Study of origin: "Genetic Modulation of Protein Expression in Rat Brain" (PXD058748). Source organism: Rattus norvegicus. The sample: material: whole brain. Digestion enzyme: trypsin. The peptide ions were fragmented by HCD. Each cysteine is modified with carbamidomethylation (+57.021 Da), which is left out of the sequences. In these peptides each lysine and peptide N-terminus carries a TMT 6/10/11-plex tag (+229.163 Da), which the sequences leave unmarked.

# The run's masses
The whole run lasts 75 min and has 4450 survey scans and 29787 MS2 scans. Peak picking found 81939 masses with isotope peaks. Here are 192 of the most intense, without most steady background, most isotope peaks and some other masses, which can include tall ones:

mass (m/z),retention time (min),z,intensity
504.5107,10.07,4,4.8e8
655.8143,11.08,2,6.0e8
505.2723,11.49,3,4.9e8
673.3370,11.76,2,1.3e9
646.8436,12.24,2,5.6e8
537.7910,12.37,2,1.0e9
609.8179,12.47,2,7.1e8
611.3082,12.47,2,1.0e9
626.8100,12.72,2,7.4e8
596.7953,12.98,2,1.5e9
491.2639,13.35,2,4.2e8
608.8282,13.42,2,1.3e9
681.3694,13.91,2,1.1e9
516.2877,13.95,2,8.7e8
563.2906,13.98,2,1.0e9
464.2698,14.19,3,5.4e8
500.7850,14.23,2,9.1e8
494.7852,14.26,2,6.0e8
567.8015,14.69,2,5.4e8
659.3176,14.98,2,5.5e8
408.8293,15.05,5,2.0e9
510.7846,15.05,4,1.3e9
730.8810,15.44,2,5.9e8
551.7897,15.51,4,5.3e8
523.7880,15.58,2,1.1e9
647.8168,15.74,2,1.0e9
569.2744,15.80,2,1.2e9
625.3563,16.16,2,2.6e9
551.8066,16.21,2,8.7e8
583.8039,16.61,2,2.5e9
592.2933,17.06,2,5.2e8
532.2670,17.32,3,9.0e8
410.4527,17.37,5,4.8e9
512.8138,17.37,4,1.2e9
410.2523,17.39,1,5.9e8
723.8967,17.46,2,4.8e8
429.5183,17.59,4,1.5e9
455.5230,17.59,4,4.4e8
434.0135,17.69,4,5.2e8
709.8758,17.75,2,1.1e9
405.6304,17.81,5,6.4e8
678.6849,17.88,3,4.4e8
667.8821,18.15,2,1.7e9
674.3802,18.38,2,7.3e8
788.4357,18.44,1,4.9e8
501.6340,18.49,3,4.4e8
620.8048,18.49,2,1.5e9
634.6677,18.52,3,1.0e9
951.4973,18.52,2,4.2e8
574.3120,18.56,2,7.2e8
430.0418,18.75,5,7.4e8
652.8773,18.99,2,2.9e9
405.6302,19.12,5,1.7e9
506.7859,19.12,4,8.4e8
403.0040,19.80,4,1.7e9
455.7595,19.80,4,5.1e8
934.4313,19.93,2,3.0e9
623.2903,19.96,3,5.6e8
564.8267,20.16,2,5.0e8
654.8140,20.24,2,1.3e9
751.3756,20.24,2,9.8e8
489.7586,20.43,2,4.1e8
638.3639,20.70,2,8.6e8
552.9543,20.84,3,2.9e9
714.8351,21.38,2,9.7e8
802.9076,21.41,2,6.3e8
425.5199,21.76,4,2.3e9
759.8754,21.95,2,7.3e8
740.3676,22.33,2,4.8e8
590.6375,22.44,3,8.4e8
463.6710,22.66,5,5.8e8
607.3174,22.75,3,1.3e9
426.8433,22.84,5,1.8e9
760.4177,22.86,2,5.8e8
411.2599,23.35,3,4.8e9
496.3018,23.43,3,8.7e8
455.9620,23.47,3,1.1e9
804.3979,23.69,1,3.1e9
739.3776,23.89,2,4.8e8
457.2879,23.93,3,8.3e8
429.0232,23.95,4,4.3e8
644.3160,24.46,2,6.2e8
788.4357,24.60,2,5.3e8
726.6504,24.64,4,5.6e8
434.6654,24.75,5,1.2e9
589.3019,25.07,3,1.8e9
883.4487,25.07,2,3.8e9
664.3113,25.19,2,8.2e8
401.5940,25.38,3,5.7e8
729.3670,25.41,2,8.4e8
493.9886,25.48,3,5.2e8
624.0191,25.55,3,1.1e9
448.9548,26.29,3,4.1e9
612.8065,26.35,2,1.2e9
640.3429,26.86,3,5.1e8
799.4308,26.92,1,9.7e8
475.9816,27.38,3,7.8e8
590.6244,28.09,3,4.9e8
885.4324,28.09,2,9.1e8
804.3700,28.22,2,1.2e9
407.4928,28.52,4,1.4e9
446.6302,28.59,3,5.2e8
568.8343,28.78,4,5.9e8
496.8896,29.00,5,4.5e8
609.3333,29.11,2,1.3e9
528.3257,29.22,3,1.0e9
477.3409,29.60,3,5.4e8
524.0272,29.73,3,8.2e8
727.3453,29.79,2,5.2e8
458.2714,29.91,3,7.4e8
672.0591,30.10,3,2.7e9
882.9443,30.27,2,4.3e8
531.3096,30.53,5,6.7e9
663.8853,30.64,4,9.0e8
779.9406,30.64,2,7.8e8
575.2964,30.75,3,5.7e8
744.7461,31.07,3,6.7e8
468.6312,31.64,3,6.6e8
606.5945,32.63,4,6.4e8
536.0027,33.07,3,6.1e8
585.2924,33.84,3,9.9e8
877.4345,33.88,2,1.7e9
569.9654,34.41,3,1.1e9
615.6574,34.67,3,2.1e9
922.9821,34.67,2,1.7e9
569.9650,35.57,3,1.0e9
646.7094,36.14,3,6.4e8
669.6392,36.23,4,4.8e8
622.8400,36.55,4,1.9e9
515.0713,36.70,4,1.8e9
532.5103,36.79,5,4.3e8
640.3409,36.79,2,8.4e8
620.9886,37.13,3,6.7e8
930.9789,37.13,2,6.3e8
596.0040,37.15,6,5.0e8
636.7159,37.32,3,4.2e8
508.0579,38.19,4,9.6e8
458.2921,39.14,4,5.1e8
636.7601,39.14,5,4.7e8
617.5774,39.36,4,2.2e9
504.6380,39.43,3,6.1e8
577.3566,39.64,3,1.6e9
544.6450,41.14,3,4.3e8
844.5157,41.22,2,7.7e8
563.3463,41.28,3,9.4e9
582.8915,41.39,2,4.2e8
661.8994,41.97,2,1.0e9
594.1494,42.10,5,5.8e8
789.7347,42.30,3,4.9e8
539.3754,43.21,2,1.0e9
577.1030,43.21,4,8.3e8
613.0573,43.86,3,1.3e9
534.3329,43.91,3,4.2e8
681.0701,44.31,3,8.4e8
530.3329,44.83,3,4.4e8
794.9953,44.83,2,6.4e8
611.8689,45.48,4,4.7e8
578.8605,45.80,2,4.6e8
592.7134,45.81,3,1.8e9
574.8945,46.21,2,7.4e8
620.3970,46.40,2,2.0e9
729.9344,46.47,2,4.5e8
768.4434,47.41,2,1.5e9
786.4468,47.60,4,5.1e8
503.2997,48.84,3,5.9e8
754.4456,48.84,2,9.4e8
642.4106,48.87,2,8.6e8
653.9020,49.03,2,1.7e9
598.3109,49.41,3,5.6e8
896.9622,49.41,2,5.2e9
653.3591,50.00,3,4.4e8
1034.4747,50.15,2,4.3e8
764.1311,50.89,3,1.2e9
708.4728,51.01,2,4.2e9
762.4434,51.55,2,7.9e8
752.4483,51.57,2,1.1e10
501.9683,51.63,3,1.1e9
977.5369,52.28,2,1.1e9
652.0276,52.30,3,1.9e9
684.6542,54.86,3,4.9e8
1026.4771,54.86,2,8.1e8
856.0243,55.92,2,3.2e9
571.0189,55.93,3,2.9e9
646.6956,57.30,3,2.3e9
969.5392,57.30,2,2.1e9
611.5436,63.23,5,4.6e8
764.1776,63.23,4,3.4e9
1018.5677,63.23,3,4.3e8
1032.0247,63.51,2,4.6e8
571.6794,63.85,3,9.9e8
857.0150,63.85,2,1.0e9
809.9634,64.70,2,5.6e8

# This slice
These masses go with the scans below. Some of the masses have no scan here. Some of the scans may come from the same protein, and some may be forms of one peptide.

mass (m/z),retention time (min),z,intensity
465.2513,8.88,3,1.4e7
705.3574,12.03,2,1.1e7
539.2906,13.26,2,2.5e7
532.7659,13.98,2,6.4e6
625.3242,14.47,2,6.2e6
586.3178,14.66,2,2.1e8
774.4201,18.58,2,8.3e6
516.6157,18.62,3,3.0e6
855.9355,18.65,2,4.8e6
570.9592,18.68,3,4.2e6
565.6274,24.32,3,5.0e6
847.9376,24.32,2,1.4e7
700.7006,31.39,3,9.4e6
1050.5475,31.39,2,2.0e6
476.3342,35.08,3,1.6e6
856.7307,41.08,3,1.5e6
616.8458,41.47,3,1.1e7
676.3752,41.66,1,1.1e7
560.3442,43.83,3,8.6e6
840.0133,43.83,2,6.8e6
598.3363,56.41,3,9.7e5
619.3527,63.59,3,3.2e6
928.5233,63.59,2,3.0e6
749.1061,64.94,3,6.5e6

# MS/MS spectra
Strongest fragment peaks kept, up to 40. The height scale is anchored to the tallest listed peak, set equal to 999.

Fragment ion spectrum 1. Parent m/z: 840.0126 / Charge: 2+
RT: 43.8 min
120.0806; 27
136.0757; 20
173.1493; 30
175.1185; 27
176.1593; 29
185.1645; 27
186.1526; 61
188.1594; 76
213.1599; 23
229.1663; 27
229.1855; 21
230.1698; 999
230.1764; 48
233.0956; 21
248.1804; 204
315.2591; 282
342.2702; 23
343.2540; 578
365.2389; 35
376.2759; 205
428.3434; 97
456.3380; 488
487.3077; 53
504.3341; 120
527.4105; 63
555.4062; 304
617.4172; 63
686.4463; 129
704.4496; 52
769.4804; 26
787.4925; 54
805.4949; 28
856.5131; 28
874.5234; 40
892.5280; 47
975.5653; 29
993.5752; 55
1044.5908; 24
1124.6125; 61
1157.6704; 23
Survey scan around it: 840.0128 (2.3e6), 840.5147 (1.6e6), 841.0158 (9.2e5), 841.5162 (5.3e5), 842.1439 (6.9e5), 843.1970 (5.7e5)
Candidate: LLVMTSTSLQK
Est. probability: 99%
From: Huntingtin interacting protein 1 related (Hip1r, F1LML7)
Fragment matches: int. LV-CO = 185.1645, int. LV = 213.1599, cleaved tag = 230.1698, int. MT = 233.0956, a(1) = 315.2591, b(1) = 343.2540, y(1) = 376.2759, a(2) = 428.3434, b(2) = 456.3380, y(2)-NH3 = 487.3077, y(2) = 504.3341, a(3) = 527.4105, b(3) = 555.4062, y(3) = 617.4172, b(4) = 686.4463, y(4) = 704.4496, b(5)-H2O = 769.4804, b(5) = 787.4925, y(5) = 805.4949, b(6)-H2O = 856.5131, b(6) = 874.5234, y(6) = 892.5280, b(7) = 975.5653, y(7) = 993.5752, b(8)-H2O = 1044.5908, y(8) = 1124.6125, b(9)-H2O = 1157.6704

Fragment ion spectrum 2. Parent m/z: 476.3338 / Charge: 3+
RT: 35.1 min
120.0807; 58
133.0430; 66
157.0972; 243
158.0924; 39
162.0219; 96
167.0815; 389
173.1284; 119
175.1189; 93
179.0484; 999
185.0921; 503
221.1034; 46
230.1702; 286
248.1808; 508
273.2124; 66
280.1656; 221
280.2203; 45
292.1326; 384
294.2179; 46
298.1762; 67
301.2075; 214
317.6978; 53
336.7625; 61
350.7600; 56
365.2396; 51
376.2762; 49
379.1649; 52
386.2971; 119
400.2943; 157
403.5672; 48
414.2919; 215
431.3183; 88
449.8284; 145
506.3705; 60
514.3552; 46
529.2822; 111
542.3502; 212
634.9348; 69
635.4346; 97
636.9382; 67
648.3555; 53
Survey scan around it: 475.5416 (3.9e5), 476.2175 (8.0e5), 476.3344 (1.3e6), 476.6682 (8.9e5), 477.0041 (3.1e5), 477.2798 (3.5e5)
Candidate: KLVVLQLR
Est. probability: 90%
From: Proteasome assembly chaperone 2 (Tnfsf5ip1_predicted, A6IXV8)
Fragment matches: y(1)-NH3 = 158.0924, y(1) = 175.1189, cleaved tag = 230.1702, b(1)²⁺ = 294.2179, b(2)²⁺ = 350.7600, b(3)²⁺ = 400.2943, b(4)²⁺ = 449.8284, b(5)²⁺ = 506.3705

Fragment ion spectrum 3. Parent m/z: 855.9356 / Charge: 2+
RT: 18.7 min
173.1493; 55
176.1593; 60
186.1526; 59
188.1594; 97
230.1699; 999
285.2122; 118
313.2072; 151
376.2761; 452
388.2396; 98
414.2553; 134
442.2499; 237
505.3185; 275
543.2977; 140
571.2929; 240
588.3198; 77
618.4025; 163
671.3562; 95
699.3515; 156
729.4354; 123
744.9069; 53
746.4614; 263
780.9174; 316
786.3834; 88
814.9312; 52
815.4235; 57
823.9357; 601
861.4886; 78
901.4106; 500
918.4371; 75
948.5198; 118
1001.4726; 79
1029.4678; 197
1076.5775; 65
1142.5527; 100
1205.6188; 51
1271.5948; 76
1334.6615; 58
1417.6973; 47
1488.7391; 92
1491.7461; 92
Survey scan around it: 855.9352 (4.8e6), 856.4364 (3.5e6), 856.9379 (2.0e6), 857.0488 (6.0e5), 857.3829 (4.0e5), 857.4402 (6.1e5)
Candidate: M[Oxidation]EEQSDQLEK
Est. probability: 99%
From: Huntingtin interacting protein 1 related (Hip1r, F1LML7)
Fragment matches: cleaved tag = 230.1699, y(1) = 376.2761, b(2)-CH4SO = 442.2499, y(2) = 505.3185, b(3)-CH4SO = 571.2929, y(3) = 618.4025, b(4)-CH4SO = 699.3515, y(4)-NH3 = 729.4354, y(4) = 746.4614, b(5)-CH4SO = 786.3834, parent-CH4SO²⁺ = 823.9357, y(5) = 861.4886, b(6)-CH4SO = 901.4106, y(6) = 948.5198, b(7)-CH4SO = 1029.4678, y(7) = 1076.5775, b(8)-CH4SO = 1142.5527, y(8) = 1205.6188, b(9)-CH4SO = 1271.5948, y(9) = 1334.6615

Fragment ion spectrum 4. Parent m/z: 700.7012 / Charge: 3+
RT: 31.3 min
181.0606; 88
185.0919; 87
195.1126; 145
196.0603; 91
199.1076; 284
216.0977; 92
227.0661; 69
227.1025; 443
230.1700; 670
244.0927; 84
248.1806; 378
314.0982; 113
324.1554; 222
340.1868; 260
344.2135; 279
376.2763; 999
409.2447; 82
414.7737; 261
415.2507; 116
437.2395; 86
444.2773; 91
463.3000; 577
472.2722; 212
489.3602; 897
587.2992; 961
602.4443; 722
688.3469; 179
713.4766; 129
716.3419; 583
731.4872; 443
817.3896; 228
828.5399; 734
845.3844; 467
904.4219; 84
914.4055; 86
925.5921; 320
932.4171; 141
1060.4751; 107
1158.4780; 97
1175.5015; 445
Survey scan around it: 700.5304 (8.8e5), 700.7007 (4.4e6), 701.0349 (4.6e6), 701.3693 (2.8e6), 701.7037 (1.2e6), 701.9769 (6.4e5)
Candidate: NQDEESQDPPELLK
Est. probability: 99%
From: ATP-binding cassette sub-family F member 1 (Abcf1, Q6MG08)
Fragment matches: int. PP = 195.1126, int. PE-CO = 199.1076, int. SQ = 216.0977, int. PE = 227.1025, cleaved tag = 230.1700, int. QD = 244.0927, int. PPE = 324.1554, int. PEL = 340.1868, b(1) = 344.2135, y(1) = 376.2763, y(5)²⁺ = 414.7737, int. PPEL = 437.2395, a(2) = 444.2773, y(6)²⁺ = 463.3000, b(2) = 472.2722, y(2) = 489.3602, b(3) = 587.2992, y(3) = 602.4443, a(4) = 688.3469, y(4)-H2O = 713.4766, b(4) = 716.3419, y(4) = 731.4872, a(5) = 817.3896, y(5) = 828.5399, b(5) = 845.3844, a(6) = 904.4219, b(6)-H2O = 914.4055, y(6) = 925.5921, b(6) = 932.4171, b(7) = 1060.4751, b(8)-NH3 = 1158.4780, b(8) = 1175.5015

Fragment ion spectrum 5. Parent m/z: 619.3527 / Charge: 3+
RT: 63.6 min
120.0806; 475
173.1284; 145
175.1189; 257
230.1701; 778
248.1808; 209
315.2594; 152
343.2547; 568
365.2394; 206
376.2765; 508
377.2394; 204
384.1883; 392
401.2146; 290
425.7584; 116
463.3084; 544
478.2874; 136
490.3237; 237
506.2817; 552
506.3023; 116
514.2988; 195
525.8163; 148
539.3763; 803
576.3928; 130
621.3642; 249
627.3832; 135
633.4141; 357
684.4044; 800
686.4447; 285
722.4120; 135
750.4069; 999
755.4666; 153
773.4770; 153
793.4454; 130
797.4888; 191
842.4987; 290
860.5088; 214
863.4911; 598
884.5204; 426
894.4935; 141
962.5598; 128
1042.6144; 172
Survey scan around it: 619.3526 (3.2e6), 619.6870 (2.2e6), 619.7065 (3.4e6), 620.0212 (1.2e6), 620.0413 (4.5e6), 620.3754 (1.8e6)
Candidate: LFMELVTCGLSK
Est. probability: 99%
From: Small ribosomal subunit protein mS31 (Mrps31, B0BN56)
Fragment matches: imm F = 120.0806, cleaved tag = 230.1701, a(1) = 315.2594, b(1) = 343.2547, y(1) = 376.2765, y(2) = 463.3084, b(2) = 490.3237, y(3) = 576.3928, b(3) = 621.3642, y(4) = 633.4141, a(4) = 722.4120, b(4) = 750.4069, y(5) = 793.4454, b(5) = 863.4911, y(6) = 894.4935, b(6) = 962.5598
Further peaks fit a co-eluting peptide: LPVFSSLSLGLLPER (3+), giving y(1) = 175.1189, y(3) = 401.2146, y(4) = 514.2988, b(3) = 539.3763, y(5) = 627.3832, y(6) = 684.4044, b(4) = 686.4447, b(5) = 773.4770, y(7) = 797.4888, b(6) = 860.5088, y(8) = 884.5204

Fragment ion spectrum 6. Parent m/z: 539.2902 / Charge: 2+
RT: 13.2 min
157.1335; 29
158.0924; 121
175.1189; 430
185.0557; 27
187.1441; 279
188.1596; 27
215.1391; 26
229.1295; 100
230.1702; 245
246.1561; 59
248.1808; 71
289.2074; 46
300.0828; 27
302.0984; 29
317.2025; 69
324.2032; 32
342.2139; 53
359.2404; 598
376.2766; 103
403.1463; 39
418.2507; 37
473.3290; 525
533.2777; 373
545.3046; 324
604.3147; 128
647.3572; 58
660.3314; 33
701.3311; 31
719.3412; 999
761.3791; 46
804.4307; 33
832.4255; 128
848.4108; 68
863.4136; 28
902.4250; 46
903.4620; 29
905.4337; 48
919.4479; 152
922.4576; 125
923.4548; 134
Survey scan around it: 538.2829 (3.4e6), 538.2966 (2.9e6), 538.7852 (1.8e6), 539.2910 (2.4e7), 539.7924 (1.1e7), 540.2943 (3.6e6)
Candidate: STDADLAR
Est. probability: 99%
From: C-Maf-inducing protein (Cmip, A0A0G2JYB9)
Fragment matches: y(1)-NH3 = 158.0924, y(1) = 175.1189, y(2)-NH3 = 229.1295, cleaved tag = 230.1702, y(2) = 246.1561, a(1) = 289.2074, int. DAD = 302.0984, b(1) = 317.2025, y(3)-NH3 = 342.2139, y(3) = 359.2404, int. TDAD = 403.1463, b(2) = 418.2507, b(3) = 533.2777, y(5) = 545.3046, b(4) = 604.3147, y(6) = 660.3314, b(5)-H2O = 701.3311, b(5) = 719.3412, y(7) = 761.3791, a(6) = 804.4307, b(6) = 832.4255, b(7) = 903.4620

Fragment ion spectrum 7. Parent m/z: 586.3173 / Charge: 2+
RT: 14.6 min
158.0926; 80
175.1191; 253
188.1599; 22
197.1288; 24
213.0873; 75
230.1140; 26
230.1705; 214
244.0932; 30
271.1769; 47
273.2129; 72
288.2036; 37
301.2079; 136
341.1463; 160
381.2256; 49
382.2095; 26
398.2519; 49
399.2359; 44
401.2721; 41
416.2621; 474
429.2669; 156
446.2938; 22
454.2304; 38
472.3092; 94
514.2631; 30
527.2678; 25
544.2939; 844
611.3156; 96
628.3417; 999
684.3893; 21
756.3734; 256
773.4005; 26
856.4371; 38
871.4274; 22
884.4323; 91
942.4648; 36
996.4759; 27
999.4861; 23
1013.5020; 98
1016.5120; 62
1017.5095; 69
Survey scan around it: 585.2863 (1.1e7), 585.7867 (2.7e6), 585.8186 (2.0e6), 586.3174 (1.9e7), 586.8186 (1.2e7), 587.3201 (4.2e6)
Candidate: AQDPDQLR
Est. probability: 99%
From: Dipeptidyl peptidase 3 (Dpp3, O55096)
Fragment matches: y(1)-NH3 = 158.0926, y(1) = 175.1191, int. DP = 213.0873, cleaved tag = 230.1705, int. QD = 244.0932, y(2)-NH3 = 271.1769, a(1) = 273.2129, y(2) = 288.2036, b(1) = 301.2079, int. QDP = 341.1463, y(3)-H2O = 398.2519, y(3)-NH3 = 399.2359, a(2) = 401.2721, y(3) = 416.2621, b(2) = 429.2669, int. PDQL = 454.2304, y(4)-NH3 = 514.2631, b(3)-NH3 = 527.2678, b(3) = 544.2939, y(5)-NH3 = 611.3156, y(5) = 628.3417, b(5) = 756.3734, a(6) = 856.4371, y(7) = 871.4274, b(6) = 884.4323

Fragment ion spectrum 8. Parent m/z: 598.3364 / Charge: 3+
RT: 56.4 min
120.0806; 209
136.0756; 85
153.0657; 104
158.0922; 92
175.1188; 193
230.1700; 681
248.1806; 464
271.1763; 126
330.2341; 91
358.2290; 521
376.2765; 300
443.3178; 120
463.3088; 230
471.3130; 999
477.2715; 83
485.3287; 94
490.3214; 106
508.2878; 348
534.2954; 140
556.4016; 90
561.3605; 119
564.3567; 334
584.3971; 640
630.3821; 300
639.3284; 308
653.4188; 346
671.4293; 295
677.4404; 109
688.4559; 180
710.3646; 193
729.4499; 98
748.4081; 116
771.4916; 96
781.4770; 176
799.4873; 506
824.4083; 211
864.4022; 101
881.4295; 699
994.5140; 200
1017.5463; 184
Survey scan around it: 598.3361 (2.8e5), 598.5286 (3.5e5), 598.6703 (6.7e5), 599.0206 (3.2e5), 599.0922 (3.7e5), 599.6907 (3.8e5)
Candidate: QLLSQIGNAMGYIR
Est. probability: 99%
From: WASH complex subunit 4 (Washc4, A0ABK0LHS6)
Fragment matches: imm Y = 136.0756, y(1)-NH3 = 158.0922, y(1) = 175.1188, cleaved tag = 230.1700, y(2)-NH3 = 271.1763, a(1) = 330.2341, b(1) = 358.2290, a(2) = 443.3178, b(2) = 471.3130, y(4) = 508.2878, a(3) = 556.4016, b(3) = 584.3971, y(5) = 639.3284, b(4)-H2O = 653.4188, b(4) = 671.4293, y(6) = 710.3646, a(5) = 771.4916, b(5)-H2O = 781.4770, b(5) = 799.4873, y(7) = 824.4083, y(8)-NH3 = 864.4022, y(8) = 881.4295, y(9) = 994.5140

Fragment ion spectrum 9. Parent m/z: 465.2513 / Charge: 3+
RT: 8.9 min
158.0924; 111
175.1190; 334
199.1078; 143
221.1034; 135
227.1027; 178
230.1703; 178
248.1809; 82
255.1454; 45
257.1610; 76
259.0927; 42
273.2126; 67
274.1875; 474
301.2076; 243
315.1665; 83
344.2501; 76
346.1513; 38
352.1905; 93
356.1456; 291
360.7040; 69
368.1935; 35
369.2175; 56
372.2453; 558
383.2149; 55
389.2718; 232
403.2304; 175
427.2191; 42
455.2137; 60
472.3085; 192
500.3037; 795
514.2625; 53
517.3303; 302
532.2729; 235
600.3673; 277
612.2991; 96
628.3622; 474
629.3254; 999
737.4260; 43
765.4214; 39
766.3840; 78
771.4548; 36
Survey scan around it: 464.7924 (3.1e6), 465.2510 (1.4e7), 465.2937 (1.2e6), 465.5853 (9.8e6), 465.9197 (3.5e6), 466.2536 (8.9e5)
Candidate: AAQQHPEEVR
Est. probability: 99%
From: Dipeptidyl peptidase 3 (Dpp3, O55096)
Fragment matches: y(1)-NH3 = 158.0924, y(1) = 175.1190, int. PE-CO = 199.1078, int. PE = 227.1027, cleaved tag = 230.1703, y(2)-NH3 = 257.1610, int. EE = 259.0927, a(1) = 273.2126, y(2) = 274.1875, b(1) = 301.2076, y(5)²⁺ = 315.1665, a(2) = 344.2501, int. PEE = 356.1456, b(2) = 372.2453, b(5)²⁺ = 383.2149, y(3) = 403.2304, int. PEEV = 455.2137, a(3) = 472.3085, b(3) = 500.3037, y(4)-H2O = 514.2625, y(4) = 532.2729, a(4) = 600.3673, y(5)-NH3 = 612.2991, b(4) = 628.3622, y(5) = 629.3254, a(5) = 737.4260, b(5) = 765.4214, y(6) = 766.3840

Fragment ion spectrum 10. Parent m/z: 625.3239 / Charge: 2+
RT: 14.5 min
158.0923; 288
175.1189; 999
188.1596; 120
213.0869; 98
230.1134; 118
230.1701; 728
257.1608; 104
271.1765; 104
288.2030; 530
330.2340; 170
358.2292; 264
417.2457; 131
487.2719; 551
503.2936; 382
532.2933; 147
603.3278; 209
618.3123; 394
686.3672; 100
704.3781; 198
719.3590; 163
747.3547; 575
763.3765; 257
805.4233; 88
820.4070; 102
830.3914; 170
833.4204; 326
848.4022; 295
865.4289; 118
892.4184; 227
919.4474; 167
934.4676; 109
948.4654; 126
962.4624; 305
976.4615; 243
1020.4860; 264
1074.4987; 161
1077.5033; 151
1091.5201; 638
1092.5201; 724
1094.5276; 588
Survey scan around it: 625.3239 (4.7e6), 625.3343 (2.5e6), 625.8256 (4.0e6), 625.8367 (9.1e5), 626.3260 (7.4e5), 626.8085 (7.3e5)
Candidate: QEMETQVR
Est. probability: 99%
From: Huntingtin interacting protein 1 related (Hip1r, F1LML7)
Fragment matches: y(1)-NH3 = 158.0923, y(1) = 175.1189, int. TQ = 230.1134, cleaved tag = 230.1701, y(2)-NH3 = 257.1608, a(1) = 330.2340, b(1) = 358.2292, b(2) = 487.2719, y(4) = 503.2936, b(3) = 618.3123, a(4) = 719.3590, b(4) = 747.3547, y(6) = 763.3765, a(5) = 820.4070, b(5)-H2O = 830.3914, b(5) = 848.4022, y(7) = 892.4184, a(6) = 948.4654, b(6) = 976.4615

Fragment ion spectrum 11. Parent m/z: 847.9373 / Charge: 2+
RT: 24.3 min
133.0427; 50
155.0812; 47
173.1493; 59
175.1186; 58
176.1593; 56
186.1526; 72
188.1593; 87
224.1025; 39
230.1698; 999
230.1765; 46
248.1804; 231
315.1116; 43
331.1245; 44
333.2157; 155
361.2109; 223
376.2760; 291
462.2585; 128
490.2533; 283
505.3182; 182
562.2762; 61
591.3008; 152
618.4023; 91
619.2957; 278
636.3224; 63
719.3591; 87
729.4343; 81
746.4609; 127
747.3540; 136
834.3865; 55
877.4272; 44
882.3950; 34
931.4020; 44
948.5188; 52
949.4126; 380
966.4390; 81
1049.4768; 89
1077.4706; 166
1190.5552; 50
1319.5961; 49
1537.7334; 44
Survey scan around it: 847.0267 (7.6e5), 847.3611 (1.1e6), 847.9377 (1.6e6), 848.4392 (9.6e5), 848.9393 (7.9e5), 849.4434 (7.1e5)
Against scan 3, the neutral mass is about 16.00 Da lighter. Shared peaks include scan 3's y(1), y(2), y(3), y(4) and y(6).
Candidate: MEEQSDQLEK
Est. probability: 99%
From: Huntingtin interacting protein 1 related (Hip1r, F1LML7)
Fragment matches: cleaved tag = 230.1698, int. QSD = 331.1245, a(1) = 333.2157, b(1) = 361.2109, y(1) = 376.2760, a(2) = 462.2585, b(2) = 490.2533, y(2) = 505.3182, a(3) = 591.3008, y(3) = 618.4023, b(3) = 619.2957, a(4) = 719.3591, y(4)-NH3 = 729.4343, y(4) = 746.4609, b(4) = 747.3540, b(5) = 834.3865, b(6)-H2O = 931.4020, y(6) = 948.5188, b(6) = 949.4126, a(7) = 1049.4768, b(7) = 1077.4706, b(8) = 1190.5552, b(9) = 1319.5961

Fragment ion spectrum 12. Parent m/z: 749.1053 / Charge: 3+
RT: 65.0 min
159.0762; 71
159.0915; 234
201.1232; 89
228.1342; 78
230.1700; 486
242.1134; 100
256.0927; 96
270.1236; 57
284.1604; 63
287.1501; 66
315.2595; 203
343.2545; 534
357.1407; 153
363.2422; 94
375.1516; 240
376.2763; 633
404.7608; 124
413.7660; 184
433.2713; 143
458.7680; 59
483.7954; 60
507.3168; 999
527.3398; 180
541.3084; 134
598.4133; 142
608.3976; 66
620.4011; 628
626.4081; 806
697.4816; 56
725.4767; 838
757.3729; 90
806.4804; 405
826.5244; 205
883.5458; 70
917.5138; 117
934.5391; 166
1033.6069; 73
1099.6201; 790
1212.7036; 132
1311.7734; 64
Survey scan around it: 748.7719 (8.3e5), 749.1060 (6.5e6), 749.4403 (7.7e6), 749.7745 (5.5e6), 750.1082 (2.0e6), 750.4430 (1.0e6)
Candidate: IPSVVTGTDIVQWLMK
Est. probability: 99%
From: Regulator of G-protein signaling 6 (Rgs6, A0A8I6G3X7)
Fragment matches: int. TG = 159.0762, imm W = 159.0915, int. VT = 201.1232, int. VQ = 228.1342, cleaved tag = 230.1700, int. PSV = 284.1604, a(1) = 315.2595, b(1) = 343.2545, int. TGTD = 375.1516, y(1) = 376.2763, y(2) = 507.3168, b(3) = 527.3398, a(4) = 598.4133, b(4)-H2O = 608.3976, y(3) = 620.4011, b(4) = 626.4081, a(5) = 697.4816, b(5) = 725.4767, y(4) = 806.4804, b(6) = 826.5244, b(7) = 883.5458, y(5)-NH3 = 917.5138, y(5) = 934.5391, y(6) = 1033.6069, b(9) = 1099.6201, b(10) = 1212.7036, b(11) = 1311.7734

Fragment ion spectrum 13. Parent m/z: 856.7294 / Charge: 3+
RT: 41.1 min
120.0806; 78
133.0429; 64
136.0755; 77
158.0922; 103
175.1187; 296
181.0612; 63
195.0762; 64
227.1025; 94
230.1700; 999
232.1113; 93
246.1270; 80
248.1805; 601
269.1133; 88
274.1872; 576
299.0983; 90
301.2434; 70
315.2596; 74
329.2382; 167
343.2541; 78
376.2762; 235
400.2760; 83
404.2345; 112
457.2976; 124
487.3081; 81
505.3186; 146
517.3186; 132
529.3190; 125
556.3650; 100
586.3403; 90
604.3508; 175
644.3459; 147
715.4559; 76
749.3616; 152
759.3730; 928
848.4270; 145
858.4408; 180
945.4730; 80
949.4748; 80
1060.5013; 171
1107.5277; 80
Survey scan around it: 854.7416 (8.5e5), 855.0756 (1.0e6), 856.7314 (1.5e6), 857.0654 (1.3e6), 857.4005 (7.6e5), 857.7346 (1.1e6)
Candidate: VAEDDVSDNSAECVVCLSDVR
Est. probability: 99%
From: E3 ubiquitin-protein ligase (Rnf157, A0A8I5ZVF8)
Fragment matches: imm C(cam) = 133.0429, y(1)-NH3 = 158.0922, y(1) = 175.1187, cleaved tag = 230.1700, y(2) = 274.1872, a(1) = 301.2434, b(1) = 329.2382, b(2) = 400.2760, b(3) = 529.3190, b(4) = 644.3459, y(6) = 749.3616, b(5) = 759.3730, y(7) = 848.4270, b(6) = 858.4408, b(7) = 945.4730, b(8) = 1060.5013, y(9) = 1107.5277

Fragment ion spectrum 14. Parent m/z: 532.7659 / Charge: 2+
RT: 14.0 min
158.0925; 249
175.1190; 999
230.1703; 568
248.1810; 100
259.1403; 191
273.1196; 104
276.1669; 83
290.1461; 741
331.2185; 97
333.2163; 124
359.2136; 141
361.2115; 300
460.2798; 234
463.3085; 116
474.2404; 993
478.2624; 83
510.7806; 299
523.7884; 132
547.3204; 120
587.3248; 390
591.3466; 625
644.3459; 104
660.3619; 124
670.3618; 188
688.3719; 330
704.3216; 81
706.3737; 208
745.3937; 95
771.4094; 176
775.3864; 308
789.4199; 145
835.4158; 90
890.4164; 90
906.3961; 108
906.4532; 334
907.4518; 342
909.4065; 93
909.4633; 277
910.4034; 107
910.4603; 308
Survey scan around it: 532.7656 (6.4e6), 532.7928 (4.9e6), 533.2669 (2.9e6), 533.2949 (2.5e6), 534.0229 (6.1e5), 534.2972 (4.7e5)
Candidate: MVAEDDR
Est. probability: 98%
From: Protein MON2 homolog (Mon2, D3ZCG3)
Fragment matches: y(1)-NH3 = 158.0925, y(1) = 175.1190, cleaved tag = 230.1703, y(2)-NH3 = 273.1196, y(2) = 290.1461, a(1) = 333.2163, b(1) = 361.2115, b(2) = 460.2798, b(4) = 660.3619, y(6) = 704.3216, b(5) = 775.3864, b(6) = 890.4164
Further peaks fit a co-eluting peptide: EDITTTR (2+), giving y(2) = 276.1669, b(2) = 474.2404, y(4) = 478.2624, b(3) = 587.3248, y(5) = 591.3466, b(4) = 688.3719, y(6) = 706.3737, b(5) = 789.4199

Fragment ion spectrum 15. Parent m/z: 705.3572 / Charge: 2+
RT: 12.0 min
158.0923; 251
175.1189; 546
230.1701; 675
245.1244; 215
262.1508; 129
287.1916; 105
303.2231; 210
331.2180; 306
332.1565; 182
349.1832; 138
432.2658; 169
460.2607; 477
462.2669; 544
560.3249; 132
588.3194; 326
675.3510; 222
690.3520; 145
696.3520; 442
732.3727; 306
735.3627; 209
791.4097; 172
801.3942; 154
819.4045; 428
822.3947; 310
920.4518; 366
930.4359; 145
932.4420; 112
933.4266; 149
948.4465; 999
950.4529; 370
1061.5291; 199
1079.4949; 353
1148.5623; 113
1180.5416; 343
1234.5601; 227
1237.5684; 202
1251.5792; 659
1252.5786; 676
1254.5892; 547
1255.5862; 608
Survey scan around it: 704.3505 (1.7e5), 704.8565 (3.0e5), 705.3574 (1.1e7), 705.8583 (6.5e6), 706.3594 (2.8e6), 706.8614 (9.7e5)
Candidate: TEQSGSELSSR
Est. probability: 99%
From: Huntingtin interacting protein 1 related (Hip1r, F1LML7)
Fragment matches: y(1)-NH3 = 158.0923, y(1) = 175.1189, cleaved tag = 230.1701, y(2)-NH3 = 245.1244, y(2) = 262.1508, a(1) = 303.2231, b(1) = 331.2180, y(3)-NH3 = 332.1565, y(3) = 349.1832, a(2) = 432.2658, b(2) = 460.2607, y(4) = 462.2669, a(3) = 560.3249, b(3) = 588.3194, b(4) = 675.3510, parent-H2O²⁺ = 696.3520, b(5) = 732.3727, y(7) = 735.3627, a(6) = 791.4097, b(6)-H2O = 801.3942, b(6) = 819.4045, y(8) = 822.3947, a(7) = 920.4518, b(7)-H2O = 930.4359, y(9)-H2O = 932.4420, y(9)-NH3 = 933.4266, b(7) = 948.4465, y(9) = 950.4529, b(8) = 1061.5291, y(10) = 1079.4949, b(9) = 1148.5623

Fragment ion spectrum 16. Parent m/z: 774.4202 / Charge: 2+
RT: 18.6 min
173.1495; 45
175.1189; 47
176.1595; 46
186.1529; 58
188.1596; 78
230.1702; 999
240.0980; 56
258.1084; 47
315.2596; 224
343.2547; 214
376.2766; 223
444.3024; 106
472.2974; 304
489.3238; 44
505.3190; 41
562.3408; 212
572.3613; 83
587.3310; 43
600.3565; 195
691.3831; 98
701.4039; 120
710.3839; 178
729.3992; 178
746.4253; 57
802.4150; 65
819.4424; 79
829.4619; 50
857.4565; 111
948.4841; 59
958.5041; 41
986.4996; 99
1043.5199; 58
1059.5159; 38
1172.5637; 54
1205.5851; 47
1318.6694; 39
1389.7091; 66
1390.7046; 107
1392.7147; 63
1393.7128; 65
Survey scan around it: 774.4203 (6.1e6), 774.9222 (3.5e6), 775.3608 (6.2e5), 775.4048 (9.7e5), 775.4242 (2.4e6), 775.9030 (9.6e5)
Candidate: LEQEQEGEK
Est. probability: 99%
From: Beta-adducin (Add2, Q05764)
Fragment matches: cleaved tag = 230.1702, int. EQ-H2O = 240.0980, int. EQ = 258.1084, a(1) = 315.2596, b(1) = 343.2547, y(1) = 376.2766, a(2) = 444.3024, b(2) = 472.2974, y(2) = 505.3190, y(3) = 562.3408, a(3) = 572.3613, b(3) = 600.3565, y(4) = 691.3831, a(4) = 701.4039, b(4) = 729.3992, y(5)-NH3 = 802.4150, y(5) = 819.4424, a(5) = 829.4619, b(5) = 857.4565, y(6) = 948.4841, a(6) = 958.5041, b(6) = 986.4996, b(7) = 1043.5199, y(7)-NH3 = 1059.5159, b(8) = 1172.5637, y(8) = 1205.5851

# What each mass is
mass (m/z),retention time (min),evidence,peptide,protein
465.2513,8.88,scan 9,AAQQHPEEVR,Dpp3
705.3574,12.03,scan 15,TEQSGSELSSR,Hip1r
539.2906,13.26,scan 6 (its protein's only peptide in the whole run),STDADLAR,Cmip (rests on one peptide)
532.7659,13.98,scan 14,MVAEDDR,Mon2
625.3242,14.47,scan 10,QEMETQVR,Hip1r
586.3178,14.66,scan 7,AQDPDQLR,Dpp3
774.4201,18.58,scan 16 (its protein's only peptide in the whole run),LEQEQEGEK,Add2 (rests on one peptide)
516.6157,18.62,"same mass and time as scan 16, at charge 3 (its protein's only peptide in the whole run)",LEQEQEGEK,Add2 (rests on one peptide)
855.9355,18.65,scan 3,M[Oxidation]EEQSDQLEK,Hip1r
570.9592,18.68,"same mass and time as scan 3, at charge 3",M[Oxidation]EEQSDQLEK,Hip1r
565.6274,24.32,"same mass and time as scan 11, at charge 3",MEEQSDQLEK,Hip1r
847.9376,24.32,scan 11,MEEQSDQLEK,Hip1r
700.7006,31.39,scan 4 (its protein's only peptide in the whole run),NQDEESQDPPELLK,Abcf1 (rests on one peptide)
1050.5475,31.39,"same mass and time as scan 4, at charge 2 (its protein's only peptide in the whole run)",NQDEESQDPPELLK,Abcf1 (rests on one peptide)
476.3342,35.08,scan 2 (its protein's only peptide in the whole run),KLVVLQLR,Proteasome assembly chaperone 2 (A6IXV8) (rests on one peptide)
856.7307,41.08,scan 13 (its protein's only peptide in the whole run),VAEDDVSDNSAECVVCLSDVR,Rnf157 (rests on one peptide)
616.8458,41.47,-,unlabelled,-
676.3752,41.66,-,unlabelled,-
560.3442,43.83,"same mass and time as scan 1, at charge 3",LLVMTSTSLQK,Hip1r
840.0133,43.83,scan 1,LLVMTSTSLQK,Hip1r
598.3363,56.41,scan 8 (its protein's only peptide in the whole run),QLLSQIGNAMGYIR,Washc4 (rests on one peptide)
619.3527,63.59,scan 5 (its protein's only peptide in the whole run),LFMELVTCGLSK,Mrps31 (rests on one peptide)
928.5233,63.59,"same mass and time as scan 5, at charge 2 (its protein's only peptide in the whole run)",LFMELVTCGLSK,Mrps31 (rests on one peptide)
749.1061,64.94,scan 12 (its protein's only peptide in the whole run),IPSVVTGTDIVQWLMK,Rgs6 (rests on one peptide)

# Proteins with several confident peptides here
- Scans 1, 3, 10, 11 and 15: 4 peptides of Huntingtin interacting protein 1 related (Hip1r, F1LML7). These scans cover residues 508-517, 539-549, 837-847 and 984-991 of its 1073 residues.
- Scans 7 and 9: 2 peptides of Dipeptidyl peptidase 3 (Dpp3, O55096). These scans cover residues 69-76 and 132-141 of its 738 residues.